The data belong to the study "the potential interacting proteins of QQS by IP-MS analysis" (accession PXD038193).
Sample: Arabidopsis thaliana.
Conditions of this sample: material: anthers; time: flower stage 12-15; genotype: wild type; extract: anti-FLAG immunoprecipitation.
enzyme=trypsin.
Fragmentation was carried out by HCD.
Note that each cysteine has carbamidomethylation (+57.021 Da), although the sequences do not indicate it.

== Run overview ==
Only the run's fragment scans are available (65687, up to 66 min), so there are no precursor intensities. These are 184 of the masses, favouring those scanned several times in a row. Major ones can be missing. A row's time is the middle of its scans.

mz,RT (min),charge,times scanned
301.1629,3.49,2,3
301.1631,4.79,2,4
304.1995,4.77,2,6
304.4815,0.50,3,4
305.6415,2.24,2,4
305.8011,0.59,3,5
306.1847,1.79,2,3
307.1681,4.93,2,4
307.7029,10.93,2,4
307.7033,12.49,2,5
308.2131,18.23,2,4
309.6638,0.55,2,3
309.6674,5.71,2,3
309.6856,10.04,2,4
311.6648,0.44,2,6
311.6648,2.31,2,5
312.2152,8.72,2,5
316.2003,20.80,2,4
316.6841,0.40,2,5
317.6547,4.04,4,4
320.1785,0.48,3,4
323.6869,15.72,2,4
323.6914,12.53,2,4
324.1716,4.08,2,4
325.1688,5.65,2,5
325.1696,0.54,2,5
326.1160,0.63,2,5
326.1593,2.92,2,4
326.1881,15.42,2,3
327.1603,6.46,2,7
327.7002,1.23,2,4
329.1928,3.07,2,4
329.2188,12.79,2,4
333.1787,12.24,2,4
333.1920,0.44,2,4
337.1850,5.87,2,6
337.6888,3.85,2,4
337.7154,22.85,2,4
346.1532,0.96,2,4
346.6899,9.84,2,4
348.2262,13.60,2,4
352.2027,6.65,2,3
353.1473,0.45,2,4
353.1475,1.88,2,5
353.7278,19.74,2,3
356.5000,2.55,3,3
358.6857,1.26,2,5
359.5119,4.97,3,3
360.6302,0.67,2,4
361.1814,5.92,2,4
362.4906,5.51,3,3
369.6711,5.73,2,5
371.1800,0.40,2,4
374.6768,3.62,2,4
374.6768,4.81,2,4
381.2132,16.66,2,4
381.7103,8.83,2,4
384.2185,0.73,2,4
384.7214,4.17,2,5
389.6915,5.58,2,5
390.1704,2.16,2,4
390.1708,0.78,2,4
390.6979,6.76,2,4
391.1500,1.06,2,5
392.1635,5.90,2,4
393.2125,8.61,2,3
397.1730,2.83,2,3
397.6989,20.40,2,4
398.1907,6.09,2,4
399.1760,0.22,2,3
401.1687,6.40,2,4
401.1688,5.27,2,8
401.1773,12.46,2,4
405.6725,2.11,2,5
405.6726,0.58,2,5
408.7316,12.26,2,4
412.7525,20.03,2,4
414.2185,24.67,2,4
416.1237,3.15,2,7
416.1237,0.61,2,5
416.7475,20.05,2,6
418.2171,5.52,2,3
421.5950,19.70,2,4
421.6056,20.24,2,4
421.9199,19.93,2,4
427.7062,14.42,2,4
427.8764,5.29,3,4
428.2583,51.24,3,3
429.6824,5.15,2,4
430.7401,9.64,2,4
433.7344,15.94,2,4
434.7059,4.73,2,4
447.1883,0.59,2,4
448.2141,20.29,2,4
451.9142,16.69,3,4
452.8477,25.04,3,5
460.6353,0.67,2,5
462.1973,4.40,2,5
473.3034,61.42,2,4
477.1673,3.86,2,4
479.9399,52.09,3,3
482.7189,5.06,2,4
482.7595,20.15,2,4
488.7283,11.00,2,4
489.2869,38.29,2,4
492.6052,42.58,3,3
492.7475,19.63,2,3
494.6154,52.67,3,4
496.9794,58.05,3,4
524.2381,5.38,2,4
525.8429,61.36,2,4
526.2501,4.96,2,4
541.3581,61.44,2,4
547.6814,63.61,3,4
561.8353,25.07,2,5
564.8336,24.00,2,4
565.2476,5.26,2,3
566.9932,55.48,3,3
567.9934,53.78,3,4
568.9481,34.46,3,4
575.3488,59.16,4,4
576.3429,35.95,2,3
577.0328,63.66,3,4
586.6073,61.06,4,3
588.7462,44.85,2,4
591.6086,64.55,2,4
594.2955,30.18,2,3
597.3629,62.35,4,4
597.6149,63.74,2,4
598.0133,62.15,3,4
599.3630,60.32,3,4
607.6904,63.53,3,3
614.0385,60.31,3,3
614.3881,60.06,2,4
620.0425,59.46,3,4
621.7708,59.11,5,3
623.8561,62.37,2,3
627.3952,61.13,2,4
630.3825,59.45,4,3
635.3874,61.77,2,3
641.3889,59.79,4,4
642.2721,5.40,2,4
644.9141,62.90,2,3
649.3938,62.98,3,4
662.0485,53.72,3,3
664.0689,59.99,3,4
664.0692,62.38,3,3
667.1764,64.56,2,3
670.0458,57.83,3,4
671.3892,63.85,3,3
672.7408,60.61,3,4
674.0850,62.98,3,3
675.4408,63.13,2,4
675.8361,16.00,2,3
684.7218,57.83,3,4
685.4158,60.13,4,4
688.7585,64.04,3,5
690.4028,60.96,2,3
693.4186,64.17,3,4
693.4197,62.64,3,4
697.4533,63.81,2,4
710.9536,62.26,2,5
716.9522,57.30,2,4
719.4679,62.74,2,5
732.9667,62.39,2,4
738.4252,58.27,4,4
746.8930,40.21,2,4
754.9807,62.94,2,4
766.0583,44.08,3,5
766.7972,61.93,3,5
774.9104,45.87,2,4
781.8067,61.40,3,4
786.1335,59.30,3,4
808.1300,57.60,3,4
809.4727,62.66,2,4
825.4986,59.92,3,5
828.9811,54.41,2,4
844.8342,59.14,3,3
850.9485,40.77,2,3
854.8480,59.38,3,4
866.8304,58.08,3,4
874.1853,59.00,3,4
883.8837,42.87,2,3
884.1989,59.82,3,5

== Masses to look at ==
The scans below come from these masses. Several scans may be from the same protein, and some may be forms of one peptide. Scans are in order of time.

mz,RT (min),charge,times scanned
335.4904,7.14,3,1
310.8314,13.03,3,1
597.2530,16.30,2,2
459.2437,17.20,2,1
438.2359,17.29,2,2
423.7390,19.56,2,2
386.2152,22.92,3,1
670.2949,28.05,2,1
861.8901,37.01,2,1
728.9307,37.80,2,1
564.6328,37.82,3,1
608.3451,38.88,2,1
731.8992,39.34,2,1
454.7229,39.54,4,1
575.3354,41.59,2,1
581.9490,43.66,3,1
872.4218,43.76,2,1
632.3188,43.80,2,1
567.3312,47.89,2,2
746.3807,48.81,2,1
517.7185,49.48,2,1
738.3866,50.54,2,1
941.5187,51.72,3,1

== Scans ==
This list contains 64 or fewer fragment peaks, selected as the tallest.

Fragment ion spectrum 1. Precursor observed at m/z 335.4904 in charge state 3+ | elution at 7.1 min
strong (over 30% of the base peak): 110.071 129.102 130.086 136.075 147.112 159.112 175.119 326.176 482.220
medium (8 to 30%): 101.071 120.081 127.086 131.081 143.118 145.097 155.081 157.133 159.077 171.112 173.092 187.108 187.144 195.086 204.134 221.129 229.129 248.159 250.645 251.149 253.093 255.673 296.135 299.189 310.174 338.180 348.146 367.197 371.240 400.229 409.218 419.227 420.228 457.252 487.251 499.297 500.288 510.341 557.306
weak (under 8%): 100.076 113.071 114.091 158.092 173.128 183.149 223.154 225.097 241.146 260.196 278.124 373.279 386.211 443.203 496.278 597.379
Assigned peaks:
  147.112 y1 +K
  310.174 y2 +Y
  195.086 b2 +HG
  296.135 b3 +T
  443.203 b4 +F
  348.146 b6^2 +HD
  129.102 y1-18
  130.086 y1-17
  278.124 b3-18
  110.071 Imm-H
  120.081 Imm-F
  136.075 Imm-Y
Interpretation: HGTFHDYK, secure, 98%

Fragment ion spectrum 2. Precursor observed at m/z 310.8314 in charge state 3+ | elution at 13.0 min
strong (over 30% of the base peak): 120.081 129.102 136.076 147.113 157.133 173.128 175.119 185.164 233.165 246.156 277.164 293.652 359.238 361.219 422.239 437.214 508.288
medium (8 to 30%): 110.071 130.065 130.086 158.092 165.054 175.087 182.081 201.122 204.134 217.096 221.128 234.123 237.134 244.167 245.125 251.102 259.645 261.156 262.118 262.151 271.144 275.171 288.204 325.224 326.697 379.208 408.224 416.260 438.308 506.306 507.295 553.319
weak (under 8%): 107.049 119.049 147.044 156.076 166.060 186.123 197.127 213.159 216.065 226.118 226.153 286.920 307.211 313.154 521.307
Assigned peaks:
  175.119 y1 +R
  288.204 y2 +L
  416.260 y3 +Q
  553.319 y4 +H
  277.164 y4^2
  326.697 y5^2 +V
  158.092 y1-17
  251.102 a2
  379.208 internal HQL
  110.071 Imm-H
  136.076 Imm-Y
Interpretation: DYVHQLR, secure, 99%

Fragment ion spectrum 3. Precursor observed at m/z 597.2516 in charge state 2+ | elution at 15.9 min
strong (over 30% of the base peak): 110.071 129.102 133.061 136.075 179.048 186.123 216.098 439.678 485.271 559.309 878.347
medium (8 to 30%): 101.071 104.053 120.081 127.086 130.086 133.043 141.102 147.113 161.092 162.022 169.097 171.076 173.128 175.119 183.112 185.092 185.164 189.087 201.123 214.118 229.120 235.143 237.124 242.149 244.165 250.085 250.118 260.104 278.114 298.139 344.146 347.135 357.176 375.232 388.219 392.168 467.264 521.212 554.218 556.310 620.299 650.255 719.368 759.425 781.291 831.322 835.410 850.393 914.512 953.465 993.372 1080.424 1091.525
Assigned peaks:
  175.119 y1 +R
  392.168 y3 +GC
  521.212 y4 +E
  650.255 y5 +E
  781.291 y6 +M
  878.347 y7 +P
  439.678 y7^2
  993.372 y8 +D
  201.123 b2 +IS
  183.112 b2-18
  298.139 b3-18
  173.128 a2
  104.053 Imm-M
  133.043 Imm-C(cam)
Interpretation: ISDPMEEGCR, secure, 99%

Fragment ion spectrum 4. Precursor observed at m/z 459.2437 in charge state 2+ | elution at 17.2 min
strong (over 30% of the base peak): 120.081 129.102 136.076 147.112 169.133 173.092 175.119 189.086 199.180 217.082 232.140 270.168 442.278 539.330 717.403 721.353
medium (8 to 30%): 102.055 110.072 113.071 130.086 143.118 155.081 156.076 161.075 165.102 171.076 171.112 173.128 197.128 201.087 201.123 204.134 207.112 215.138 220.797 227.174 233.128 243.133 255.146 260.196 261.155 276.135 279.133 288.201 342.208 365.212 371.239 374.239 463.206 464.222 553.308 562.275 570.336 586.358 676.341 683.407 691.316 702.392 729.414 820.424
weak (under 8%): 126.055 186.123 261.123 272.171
Assigned peaks:
  147.112 y1 +K
  204.134 y2 +G
  261.155 y3 +G
  374.239 y4 +L
  721.353 y7 +SME
  820.424 y8 +V
  197.128 b2 +PV
  129.102 y1-18
  130.086 y1-17
  186.123 y2-18
  169.133 a2
  102.055 Imm-E
Interpretation: PVSMELGGK, probable, 90%

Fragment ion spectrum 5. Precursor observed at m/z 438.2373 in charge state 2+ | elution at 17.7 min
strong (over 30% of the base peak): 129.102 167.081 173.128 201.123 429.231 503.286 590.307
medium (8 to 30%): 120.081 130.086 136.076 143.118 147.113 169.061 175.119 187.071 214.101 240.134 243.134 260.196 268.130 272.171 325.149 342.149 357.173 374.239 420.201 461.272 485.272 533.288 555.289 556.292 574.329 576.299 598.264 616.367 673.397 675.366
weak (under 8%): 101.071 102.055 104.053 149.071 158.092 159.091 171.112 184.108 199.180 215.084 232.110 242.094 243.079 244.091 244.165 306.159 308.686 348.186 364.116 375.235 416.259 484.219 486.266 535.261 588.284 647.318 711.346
Assigned peaks:
  147.113 y1 +K
  260.196 y2 +L
  374.239 y3 +N
  503.286 y4 +E
  616.367 y5 +L
  308.686 y5^2
  129.102 y1-18
  130.086 y1-17
  485.272 y4-18
  242.094 b2-18
  243.079 b2-17
  484.219 b4-18
  598.264 b5-18
  711.346 b6-18
  101.071 a1
  232.110 a2
  429.231 precursor-18^2
  357.173 internal LEN
  102.055 Imm-E
  104.053 Imm-M
Interpretation: QMLENLK, secure, 99%

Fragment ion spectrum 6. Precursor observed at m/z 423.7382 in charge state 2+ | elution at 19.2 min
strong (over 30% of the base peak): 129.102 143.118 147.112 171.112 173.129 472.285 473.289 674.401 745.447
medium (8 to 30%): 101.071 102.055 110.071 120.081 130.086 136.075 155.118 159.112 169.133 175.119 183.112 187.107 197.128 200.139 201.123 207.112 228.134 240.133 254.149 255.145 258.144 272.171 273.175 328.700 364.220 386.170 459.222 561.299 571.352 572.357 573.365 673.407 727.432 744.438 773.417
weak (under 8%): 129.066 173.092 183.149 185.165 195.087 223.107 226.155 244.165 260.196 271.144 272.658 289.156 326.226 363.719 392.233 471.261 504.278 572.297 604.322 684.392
Assigned peaks:
  147.112 y1 +K
  228.134 b2 +QV
  459.222 b5 +GSS
  572.297 b6 +L
  129.102 y1-18
  130.086 y1-17
  258.144 y2-17
  272.658 y5-18^2
  101.071 a1
  200.139 a2
Interpretation: QVGSSLQK, uncertain, 55%

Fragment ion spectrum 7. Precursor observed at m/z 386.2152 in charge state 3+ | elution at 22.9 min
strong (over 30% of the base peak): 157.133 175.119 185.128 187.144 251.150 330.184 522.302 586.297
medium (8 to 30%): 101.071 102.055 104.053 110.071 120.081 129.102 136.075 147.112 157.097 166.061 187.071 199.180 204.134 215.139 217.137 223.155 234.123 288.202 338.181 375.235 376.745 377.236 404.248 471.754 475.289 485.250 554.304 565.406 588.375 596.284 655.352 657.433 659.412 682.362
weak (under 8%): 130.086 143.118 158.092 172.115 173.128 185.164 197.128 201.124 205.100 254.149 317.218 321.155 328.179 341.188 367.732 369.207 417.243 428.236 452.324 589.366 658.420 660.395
Assigned peaks:
  175.119 y1 +R
  288.202 y2 +L
  417.243 y3 +E
  554.304 y4 +H
  655.352 y5 +T
  328.179 y5^2
  428.236 y7^2 +SL
  471.754 y8^2 +S
  215.139 b2 +TL
  158.092 y1-17
  197.128 b2-18
  187.144 a2
  102.055 Imm-E
  110.071 Imm-H
Interpretation: TLSSLTHELR, secure, 99%

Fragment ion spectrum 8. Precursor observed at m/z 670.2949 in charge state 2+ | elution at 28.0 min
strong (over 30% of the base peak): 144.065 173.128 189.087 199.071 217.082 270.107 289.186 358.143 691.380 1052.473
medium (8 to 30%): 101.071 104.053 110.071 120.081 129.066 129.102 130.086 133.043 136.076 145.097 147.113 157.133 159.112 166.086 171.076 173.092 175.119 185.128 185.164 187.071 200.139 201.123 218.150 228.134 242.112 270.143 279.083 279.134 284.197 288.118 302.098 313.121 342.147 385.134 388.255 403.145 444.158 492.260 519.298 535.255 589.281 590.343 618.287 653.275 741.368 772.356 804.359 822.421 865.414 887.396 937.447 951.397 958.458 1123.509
Assigned peaks:
  147.113 y1 +K
  218.150 y2 +A
  289.186 y3 +A
  388.255 y4 +V
  519.298 y5 +M
  691.380 y7 +TA
  822.421 y8 +M
  937.447 y9 +D
  1052.473 y10 +D
  1123.509 y11 +A
  217.082 b2 +DT
  288.118 b3 +A
  403.145 b4 +D
  129.102 y1-18
  130.086 y1-17
  200.139 y2-18
  201.123 y2-17
  199.071 b2-18
  270.107 b3-18
  385.134 b4-18
  189.087 a2
  145.097 internal TA-28
  173.092 internal TA
  187.071 internal AD
  302.098 internal ADD
  104.053 Imm-M
Interpretation: DTADDMTAMVAAK, secure, 99%

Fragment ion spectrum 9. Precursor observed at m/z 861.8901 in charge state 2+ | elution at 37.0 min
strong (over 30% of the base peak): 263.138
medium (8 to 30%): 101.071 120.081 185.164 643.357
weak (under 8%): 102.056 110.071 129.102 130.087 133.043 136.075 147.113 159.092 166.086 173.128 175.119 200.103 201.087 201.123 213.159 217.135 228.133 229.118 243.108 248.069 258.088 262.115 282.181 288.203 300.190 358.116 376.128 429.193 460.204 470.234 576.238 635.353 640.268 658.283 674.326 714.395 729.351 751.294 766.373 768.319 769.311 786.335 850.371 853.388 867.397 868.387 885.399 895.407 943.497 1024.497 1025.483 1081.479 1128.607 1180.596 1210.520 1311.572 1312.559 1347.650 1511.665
Assigned peaks:
  147.113 y1 +K
  643.357 y6
  714.395 y7 +A
  943.497 y9 +TQ
  1347.650 y12 +PCF
  674.326 y12^2
  248.069 b2 +CS
  376.128 b3 +Q
  129.102 y1-18
  130.087 y1-17
  729.351 y13-18^2
  358.116 b3-18
  133.043 a1
  101.071 Imm-Q
  120.081 Imm-F
  159.092 Imm-W
Interpretation: CSQPCFTQAPWGGVK, probable, 90%

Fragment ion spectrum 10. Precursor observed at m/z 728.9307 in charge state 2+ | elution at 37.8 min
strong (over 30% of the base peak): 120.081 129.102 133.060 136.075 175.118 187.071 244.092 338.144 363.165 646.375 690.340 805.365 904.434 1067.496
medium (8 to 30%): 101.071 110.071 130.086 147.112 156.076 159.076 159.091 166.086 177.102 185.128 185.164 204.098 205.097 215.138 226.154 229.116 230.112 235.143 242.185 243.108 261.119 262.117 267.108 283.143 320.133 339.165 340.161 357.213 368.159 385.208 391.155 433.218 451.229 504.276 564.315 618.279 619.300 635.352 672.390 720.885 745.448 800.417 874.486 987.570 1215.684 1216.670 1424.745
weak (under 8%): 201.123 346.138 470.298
Assigned peaks:
  147.112 y1 +K
  646.375 y6
  745.448 y7 +V
  874.486 y8 +E
  987.570 y9 +L
  1215.684 y11 +DI
  672.390 y12^2 +K
  242.185 b2 +IK
  357.213 b3 +D
  470.298 b4 +I
  129.102 y1-18
  130.086 y1-17
Interpretation: IKDILEVPTTSLK, probable, 90%
Likely interfering peptide: DAGFYVDADLTDR, 2+, precursor 729.33. Ions: y1 175.118, b2 187.071, b3 244.092, y4 504.276, y5 619.300, y6 690.340, y7 805.365, y8 904.434, y9 1067.496

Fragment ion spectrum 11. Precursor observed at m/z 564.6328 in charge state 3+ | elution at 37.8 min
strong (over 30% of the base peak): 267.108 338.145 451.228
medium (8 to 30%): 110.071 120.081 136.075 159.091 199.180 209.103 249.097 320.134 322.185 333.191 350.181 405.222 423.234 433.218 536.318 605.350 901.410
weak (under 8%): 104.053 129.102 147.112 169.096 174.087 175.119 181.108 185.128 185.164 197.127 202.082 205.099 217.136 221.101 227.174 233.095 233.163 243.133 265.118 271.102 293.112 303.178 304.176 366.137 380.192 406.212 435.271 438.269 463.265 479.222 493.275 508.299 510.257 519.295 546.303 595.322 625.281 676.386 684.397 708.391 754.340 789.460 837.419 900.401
Assigned peaks:
  175.119 y1 +R
  508.299 y4 +PHV
  605.350 y5 +P
  303.178 y5^2
  676.386 y6 +A
  202.082 b2 +NS
  271.102 b3-18
  174.087 a2
  110.071 Imm-H
  120.081 Imm-F
Interpretation: NSSFLEGPALAPPHVR, favoured, 75%

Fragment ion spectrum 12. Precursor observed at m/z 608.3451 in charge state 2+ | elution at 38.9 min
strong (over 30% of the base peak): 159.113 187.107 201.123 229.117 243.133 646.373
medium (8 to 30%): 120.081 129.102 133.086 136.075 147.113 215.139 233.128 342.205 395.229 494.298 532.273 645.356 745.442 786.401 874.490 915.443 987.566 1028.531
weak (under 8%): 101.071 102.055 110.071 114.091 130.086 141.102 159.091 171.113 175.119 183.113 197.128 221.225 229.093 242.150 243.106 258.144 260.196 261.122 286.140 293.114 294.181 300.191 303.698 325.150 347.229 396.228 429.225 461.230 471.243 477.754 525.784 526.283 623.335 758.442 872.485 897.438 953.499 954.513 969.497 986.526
Relative to scan 10, the neutral mass is about 241.17 Da lighter. Recurring here: scan 10's y1, y6, y7, y8 and y9.
Assigned peaks:
  147.113 y1 +K
  260.196 y2 +L
  347.229 y3 +S
  646.373 y6 +PTT
  745.442 y7 +V
  874.490 y8 +E
  987.566 y9 +L
  229.117 b2 +DI
  342.205 b3 +L
  471.243 b4 +E
  129.102 y1-18
  130.086 y1-17
  201.123 a2
  102.055 Imm-E
Interpretation: DILEVPTTSLK, secure, 99%
Likely interfering peptide: DLNNLLANAEK, 2+, precursor 607.82. Ions: y4 461.230, y5 532.273, y6 645.356, y7 758.442, y8 872.485, y9 986.526

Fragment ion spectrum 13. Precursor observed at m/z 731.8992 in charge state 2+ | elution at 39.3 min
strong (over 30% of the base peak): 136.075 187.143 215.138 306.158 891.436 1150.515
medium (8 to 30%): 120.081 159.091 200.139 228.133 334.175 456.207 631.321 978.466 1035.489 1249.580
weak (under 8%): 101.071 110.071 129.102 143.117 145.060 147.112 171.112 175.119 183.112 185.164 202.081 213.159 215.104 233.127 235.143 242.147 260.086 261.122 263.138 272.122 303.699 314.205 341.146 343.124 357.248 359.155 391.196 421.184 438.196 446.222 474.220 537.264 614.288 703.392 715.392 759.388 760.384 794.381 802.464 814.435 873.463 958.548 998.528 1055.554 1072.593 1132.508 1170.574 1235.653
Assigned peaks:
  147.112 y1 +K
  703.392 y6
  802.464 y7 +V
  958.548 y9 +GV
  1072.593 y10 +N
  1235.653 y11 +Y
  228.133 b2 +NL
  391.196 b3 +Y
  760.384 b7
  129.102 y1-18
  1055.554 y10-17
  200.139 a2
  101.071 Imm-Q
  136.075 Imm-Y
Interpretation: NLYNGVVELQSVK, probable, 90%

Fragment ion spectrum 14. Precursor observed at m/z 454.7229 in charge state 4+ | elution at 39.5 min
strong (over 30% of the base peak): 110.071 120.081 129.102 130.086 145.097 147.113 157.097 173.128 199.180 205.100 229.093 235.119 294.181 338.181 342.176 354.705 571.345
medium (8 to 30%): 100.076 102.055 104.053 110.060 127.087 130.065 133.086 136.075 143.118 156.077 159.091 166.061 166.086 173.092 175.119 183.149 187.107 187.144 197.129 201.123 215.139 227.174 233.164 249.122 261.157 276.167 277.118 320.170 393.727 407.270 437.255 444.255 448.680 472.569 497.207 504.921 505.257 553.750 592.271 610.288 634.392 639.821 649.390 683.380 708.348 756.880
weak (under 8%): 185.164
Assigned peaks:
  147.113 y1 +K
  294.181 y2 +F
  407.270 y3 +L
  649.390 y5 +EI
  393.727 y6^2 +H
  444.255 y7^2 +T
  639.821 y10^2 +FDE
  708.348 y11^2 +H
  472.569 y11^3
  756.880 y12^2 +P
  504.921 y12^3
  173.092 b2 +AT
  129.102 y1-18
  130.086 y1-17
  145.097 a2
  102.055 Imm-E
  104.053 Imm-M
  110.071 Imm-H
  120.081 Imm-F
  505.257 y12^3 13C
Interpretation: ATMPHFDETHEILFK, secure, 99%

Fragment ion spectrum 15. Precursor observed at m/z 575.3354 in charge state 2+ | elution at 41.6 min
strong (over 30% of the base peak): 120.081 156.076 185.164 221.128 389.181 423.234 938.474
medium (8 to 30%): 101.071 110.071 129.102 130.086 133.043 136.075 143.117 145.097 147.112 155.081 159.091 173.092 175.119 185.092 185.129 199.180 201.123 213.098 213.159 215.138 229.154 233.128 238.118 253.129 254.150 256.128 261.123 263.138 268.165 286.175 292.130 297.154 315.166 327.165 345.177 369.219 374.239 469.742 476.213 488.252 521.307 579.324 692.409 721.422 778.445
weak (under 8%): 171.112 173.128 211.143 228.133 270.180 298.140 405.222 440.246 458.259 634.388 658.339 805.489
Assigned peaks:
  156.076 y1 +H
  213.098 y2 +G
  423.234 y4 +PL
  579.324 y6 +GV
  692.409 y7 +L
  805.489 y8 +L
  173.092 b2 +AT
  345.177 b4 +TA
  458.259 b5 +L
  405.222 y4-18
  155.081 b2-18
  256.128 b3-18
  327.165 b4-18
  440.246 b5-18
  145.097 a2
  254.150 internal GVP
  268.165 internal PLG
  270.180 internal LGV
  286.175 internal TAL
  110.071 Imm-H
Interpretation: ATTALLGVPLGH, secure, 99%

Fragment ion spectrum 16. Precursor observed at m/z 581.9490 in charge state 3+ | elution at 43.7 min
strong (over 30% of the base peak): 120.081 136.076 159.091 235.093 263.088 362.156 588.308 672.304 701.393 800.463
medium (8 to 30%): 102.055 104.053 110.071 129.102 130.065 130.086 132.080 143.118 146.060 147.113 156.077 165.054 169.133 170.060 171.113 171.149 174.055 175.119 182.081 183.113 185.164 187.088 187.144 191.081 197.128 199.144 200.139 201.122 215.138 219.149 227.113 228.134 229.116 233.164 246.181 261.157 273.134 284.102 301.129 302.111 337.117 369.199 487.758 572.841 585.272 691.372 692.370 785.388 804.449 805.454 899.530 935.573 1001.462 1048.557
Assigned peaks:
  175.119 y1 +R
  369.199 y3 +GH
  585.272 y5 +SE
  672.304 y6 +S
  785.388 y7 +L
  1001.462 y9 +TD
  301.129 b2 +WN
  284.102 b2-17
  273.134 a2
  102.055 Imm-E
  110.071 Imm-H
  159.091 Imm-W
Interpretation: WNVETLTDLSSEGHR, secure, 99%
Likely interfering peptide: MMVVLGELGGR, 2+, precursor 581.30. Ions: b2 263.088, b3 362.156, y6 588.308, y7 701.393, y8 800.463, y9 899.530

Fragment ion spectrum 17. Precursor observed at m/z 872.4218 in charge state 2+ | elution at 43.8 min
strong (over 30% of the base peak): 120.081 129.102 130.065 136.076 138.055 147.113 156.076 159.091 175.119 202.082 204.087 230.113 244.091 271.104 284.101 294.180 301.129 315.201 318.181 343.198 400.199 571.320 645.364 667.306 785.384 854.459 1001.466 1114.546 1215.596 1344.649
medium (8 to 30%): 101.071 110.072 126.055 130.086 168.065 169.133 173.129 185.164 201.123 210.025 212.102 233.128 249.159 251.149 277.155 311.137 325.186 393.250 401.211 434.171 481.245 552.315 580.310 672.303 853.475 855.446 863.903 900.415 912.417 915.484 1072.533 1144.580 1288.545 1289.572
Same neutral mass as scan 16, at another charge and at about the same time. Recurring here: that scan's b2, y1, y6, y7 and y9.
Assigned peaks:
  175.119 y1 +R
  672.303 y6
  785.384 y7 +L
  900.415 y8 +D
  1001.466 y9 +T
  1114.546 y10 +L
  1215.596 y11 +T
  1344.649 y12 +E
  301.129 b2 +WN
  400.199 b3 +V
  1072.533 b9
  284.101 b2-17
  863.903 precursor-17^2
  110.072 Imm-H
  159.091 Imm-W
Interpretation: WNVETLTDLSSEGHR, secure, 99%

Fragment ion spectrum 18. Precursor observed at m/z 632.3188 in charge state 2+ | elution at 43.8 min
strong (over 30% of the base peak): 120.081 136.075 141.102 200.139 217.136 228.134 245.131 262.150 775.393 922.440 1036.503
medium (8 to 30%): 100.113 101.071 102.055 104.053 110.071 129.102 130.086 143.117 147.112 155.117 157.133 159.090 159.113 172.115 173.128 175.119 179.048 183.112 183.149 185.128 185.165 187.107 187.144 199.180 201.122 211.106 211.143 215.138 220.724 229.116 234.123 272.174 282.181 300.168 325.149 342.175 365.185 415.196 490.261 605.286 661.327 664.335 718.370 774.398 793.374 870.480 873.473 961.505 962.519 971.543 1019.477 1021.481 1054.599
Assigned peaks:
  175.119 y1 +R
  262.150 y2 +S
  490.261 y4 +LD
  605.286 y5 +D
  718.370 y6 +I
  775.393 y7 +G
  1036.503 y9 +NF
  228.134 b2 +NL
  342.175 b3 +N
  1019.477 y9-17
  211.106 b2-17
  325.149 b3-17
  200.139 a2
  120.081 Imm-F
Interpretation: NLNFGIDLDSR, secure, 99%
Likely interfering peptide: MLVEELADMSK, 2+, precursor 633.31. Ions: y1 147.112, b2 245.131, y3 365.185, y6 664.335, y7 793.374, y9 1021.481

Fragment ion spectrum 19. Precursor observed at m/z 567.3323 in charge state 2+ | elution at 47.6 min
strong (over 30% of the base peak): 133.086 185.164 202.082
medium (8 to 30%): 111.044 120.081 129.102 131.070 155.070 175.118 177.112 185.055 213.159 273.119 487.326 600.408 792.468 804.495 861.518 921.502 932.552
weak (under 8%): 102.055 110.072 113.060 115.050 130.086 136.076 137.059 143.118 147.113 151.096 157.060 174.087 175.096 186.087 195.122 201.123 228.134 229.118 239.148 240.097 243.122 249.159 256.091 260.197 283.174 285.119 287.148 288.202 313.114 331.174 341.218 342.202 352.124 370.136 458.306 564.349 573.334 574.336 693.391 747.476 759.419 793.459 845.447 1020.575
Assigned peaks:
  175.118 y1 +R
  288.202 y2 +L
  564.349 y4 +YL
  693.391 y5 +E
  921.502 y7 +EV
  1020.575 y8 +V
  213.159 b2 +LV
  342.202 b3 +E
  185.164 a2
  102.055 Imm-E
  136.076 Imm-Y
Interpretation: LVEVEYLLR, secure, 99%
Likely interfering peptide: LVAGLLGVESGQDAVIR, 3+, precursor 566.33. Ions: b4 341.218, y4 458.306, y5 573.334, y8 845.447

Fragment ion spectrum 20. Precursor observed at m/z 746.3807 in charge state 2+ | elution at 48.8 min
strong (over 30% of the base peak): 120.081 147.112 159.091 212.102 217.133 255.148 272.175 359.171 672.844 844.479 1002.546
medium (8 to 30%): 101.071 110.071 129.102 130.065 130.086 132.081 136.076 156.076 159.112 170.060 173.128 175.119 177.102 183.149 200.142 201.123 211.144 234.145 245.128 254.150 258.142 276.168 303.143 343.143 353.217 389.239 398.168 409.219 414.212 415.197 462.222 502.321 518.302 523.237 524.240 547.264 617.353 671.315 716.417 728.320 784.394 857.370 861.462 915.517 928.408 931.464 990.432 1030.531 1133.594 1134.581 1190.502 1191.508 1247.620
Assigned peaks:
  147.112 y1 +K
  389.239 y3 +LE
  502.321 y4 +L
  617.353 y5 +D
  716.417 y6 +V
  844.479 y8 +GA
  915.517 y9 +A
  1002.546 y10 +S
  1133.594 y11 +M
  1247.620 y12 +N
  672.844 y13^2 +P
  245.128 b2 +FP
  359.171 b3 +N
  990.432 b10
  129.102 y1-18
  130.086 y1-17
  258.142 y2-18
  217.133 a2
  343.143 internal PNM
  120.081 Imm-F
Interpretation: FPNMSAGAVDLLEK, secure, 99%

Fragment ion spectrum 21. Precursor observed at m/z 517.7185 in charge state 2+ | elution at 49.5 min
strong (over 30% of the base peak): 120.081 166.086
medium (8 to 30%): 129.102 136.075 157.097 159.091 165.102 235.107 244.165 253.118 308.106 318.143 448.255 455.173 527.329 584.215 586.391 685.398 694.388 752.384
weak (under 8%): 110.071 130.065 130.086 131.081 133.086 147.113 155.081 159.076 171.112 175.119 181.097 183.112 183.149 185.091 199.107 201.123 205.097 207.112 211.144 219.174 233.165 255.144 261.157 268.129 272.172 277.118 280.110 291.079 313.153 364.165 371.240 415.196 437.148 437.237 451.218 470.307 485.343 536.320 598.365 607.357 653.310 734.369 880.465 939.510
Assigned peaks:
  166.086 y1 +F
  253.118 y2 +S
  451.218 y4 +PT
  308.106 b2 +FC
  455.173 b3 +F
  584.215 b4 +E
  235.107 y2-18
  280.110 a2
  171.112 internal PT-28
  181.097 internal PT-18
  199.107 internal PT
  277.118 internal FE
  437.148 internal CFE
  120.081 Imm-F
Interpretation: FCFEPTSF, probable, 95%

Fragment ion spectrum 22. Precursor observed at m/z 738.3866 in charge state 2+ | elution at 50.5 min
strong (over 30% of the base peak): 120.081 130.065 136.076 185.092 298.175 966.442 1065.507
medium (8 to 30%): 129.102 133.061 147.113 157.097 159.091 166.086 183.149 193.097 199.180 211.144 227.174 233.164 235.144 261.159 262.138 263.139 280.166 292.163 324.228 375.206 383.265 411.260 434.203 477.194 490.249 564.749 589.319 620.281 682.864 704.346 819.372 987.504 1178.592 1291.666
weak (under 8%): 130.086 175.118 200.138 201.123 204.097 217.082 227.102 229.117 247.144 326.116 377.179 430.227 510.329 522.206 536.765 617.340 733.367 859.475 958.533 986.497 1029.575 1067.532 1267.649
Assigned peaks:
  147.113 y1 +K
  262.138 y2 +D
  490.249 y4 +DL
  589.319 y5 +V
  704.346 y6 +D
  819.372 y7 +D
  966.442 y8 +F
  1065.507 y9 +V
  1178.592 y10 +I
  1291.666 y11 +L
  185.092 b2 +SP
  298.175 b3 +L
  411.260 b4 +I
  510.329 b5 +V
  129.102 y1-18
  130.086 y1-17
  280.166 b3-18
  157.097 a2
  383.265 a4
  183.149 internal PL-28
  199.180 internal LI-28
  201.123 internal DL-28
  211.144 internal PL
  227.174 internal LI
  229.117 internal DL
  247.144 internal VF
  324.228 internal PLI
  477.194 internal VFDD
  120.081 Imm-F
Interpretation: SPLIVFDDVDLDK, favoured, 70% or SPIIVFDDVDIDK, outside chance, 30%
Mass alone cannot separate the I and L versions.

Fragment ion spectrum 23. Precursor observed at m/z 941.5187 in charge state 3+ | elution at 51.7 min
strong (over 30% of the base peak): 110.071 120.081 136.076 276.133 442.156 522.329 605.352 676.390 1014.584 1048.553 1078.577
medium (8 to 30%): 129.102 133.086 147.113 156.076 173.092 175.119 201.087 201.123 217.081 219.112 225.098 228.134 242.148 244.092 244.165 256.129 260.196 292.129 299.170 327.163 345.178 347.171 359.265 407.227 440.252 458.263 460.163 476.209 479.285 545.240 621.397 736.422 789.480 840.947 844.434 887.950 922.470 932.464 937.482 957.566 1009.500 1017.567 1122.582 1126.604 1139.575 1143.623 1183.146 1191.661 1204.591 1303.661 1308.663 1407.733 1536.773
Against scan 15, this peptide measures about 1672.88 Da heavier. Recurring here: that scan's b2, b4 and b5.
Assigned peaks:
  175.119 y1 +R
  605.352 y5
  676.390 y6 +A
  789.480 y7 +L
  957.566 y9 +PA
  479.285 y9^2
  1014.584 y10 +G
  1143.623 y11 +E
  1048.553 y20^2
  1126.604 y22^2 +GV
  1183.146 y23^2 +L
  173.092 b2 +AT
  345.178 b4 +TA
  458.263 b5 +L
  256.129 b3-18
  327.163 b4-18
  440.252 b5-18
  110.071 Imm-H
  120.081 Imm-F
Interpretation: ATTALLGVPLGHNSSFLEGPALAPPHVR, probable, 90%

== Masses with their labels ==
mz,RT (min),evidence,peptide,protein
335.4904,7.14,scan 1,HGTFHDYK,ABCF3
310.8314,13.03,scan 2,DYVHQLR,MPK4 (or a close relative)
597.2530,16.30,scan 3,ISDPMEEGCR,ALDH10A8
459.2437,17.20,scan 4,PVSMELGGK,ALDH10A8
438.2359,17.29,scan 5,QMLENLK,ARGAH2
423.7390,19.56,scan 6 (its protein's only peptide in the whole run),QVGSSLQK (uncertain),"F12M16.8 (Q9MAI3), if the peptide is right (rests on one peptide)"
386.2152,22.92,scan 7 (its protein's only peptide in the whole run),TLSSLTHELR,ICP55 (rests on one peptide)
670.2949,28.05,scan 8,DTADDMTAMVAAK,ARGAH2
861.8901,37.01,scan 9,CSQPCFTQAPWGGVK,ALDH10A8
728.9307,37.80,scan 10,IKDILEVPTTSLK,HXK1
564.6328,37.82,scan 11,NSSFLEGPALAPPHVR (uncertain),"ARGAH2, if the peptide is right"
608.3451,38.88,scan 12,DILEVPTTSLK,HXK1
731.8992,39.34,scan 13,NLYNGVVELQSVK,PAE12
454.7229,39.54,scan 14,ATMPHFDETHEILFK,GSTT1
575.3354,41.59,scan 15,ATTALLGVPLGH,ARGAH2
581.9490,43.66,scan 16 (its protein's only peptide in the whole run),WNVETLTDLSSEGHR,S-ACP-DES5 (rests on one peptide)
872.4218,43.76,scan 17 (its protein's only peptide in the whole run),WNVETLTDLSSEGHR,S-ACP-DES5 (rests on one peptide)
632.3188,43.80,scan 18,NLNFGIDLDSR,ABCF3
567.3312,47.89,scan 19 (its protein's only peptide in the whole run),LVEVEYLLR,CM2 (rests on one peptide)
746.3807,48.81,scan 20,FPNMSAGAVDLLEK,MPK4
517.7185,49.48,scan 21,FCFEPTSF,PSBO1 (or a close relative)
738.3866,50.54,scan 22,SPLIVFDDVDLDK (I or L uncertain),ALDH10A8 (or a close relative)
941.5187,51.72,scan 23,ATTALLGVPLGHNSSFLEGPALAPPHVR,ARGAH2

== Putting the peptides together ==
- Scans 1 and 18: 2 peptides of ABC transporter F family member 3 (ABCF3, Q8H0V6). These scans cover residues 522-532 and 701-708 of its 715 residues.
- Scans 2 and 20: 2 peptides of Mitogen-activated protein kinase 4 (MPK4, Q39024). These scans cover residues 248-254 and 295-308 of its 376 residues. 1 of the peptides could also come from a close relative.
- Scans 3, 4, 9 and 22: 4 peptides of Aminoaldehyde dehydrogenase ALDH10A8, chloroplastic (ALDH10A8, Q9S795). These scans cover residues 256-277, 323-332 and 449-463 of its 501 residues. 1 of the peptides could also come from a close relative.
- Scans 5, 8, 15 and 23: 4 peptides of Arginase 2, chloroplastic/mitochondrial (ARGAH2, Q9ZPF5). These scans cover residues 65-92, 253-259 and 321-333 of its 344 residues. Scan 11 may belong here too.
- Scans 10 and 12: 2 peptides of Hexokinase-1 (HXK1, Q42525). These scans cover residues 378-390 of its 496 residues.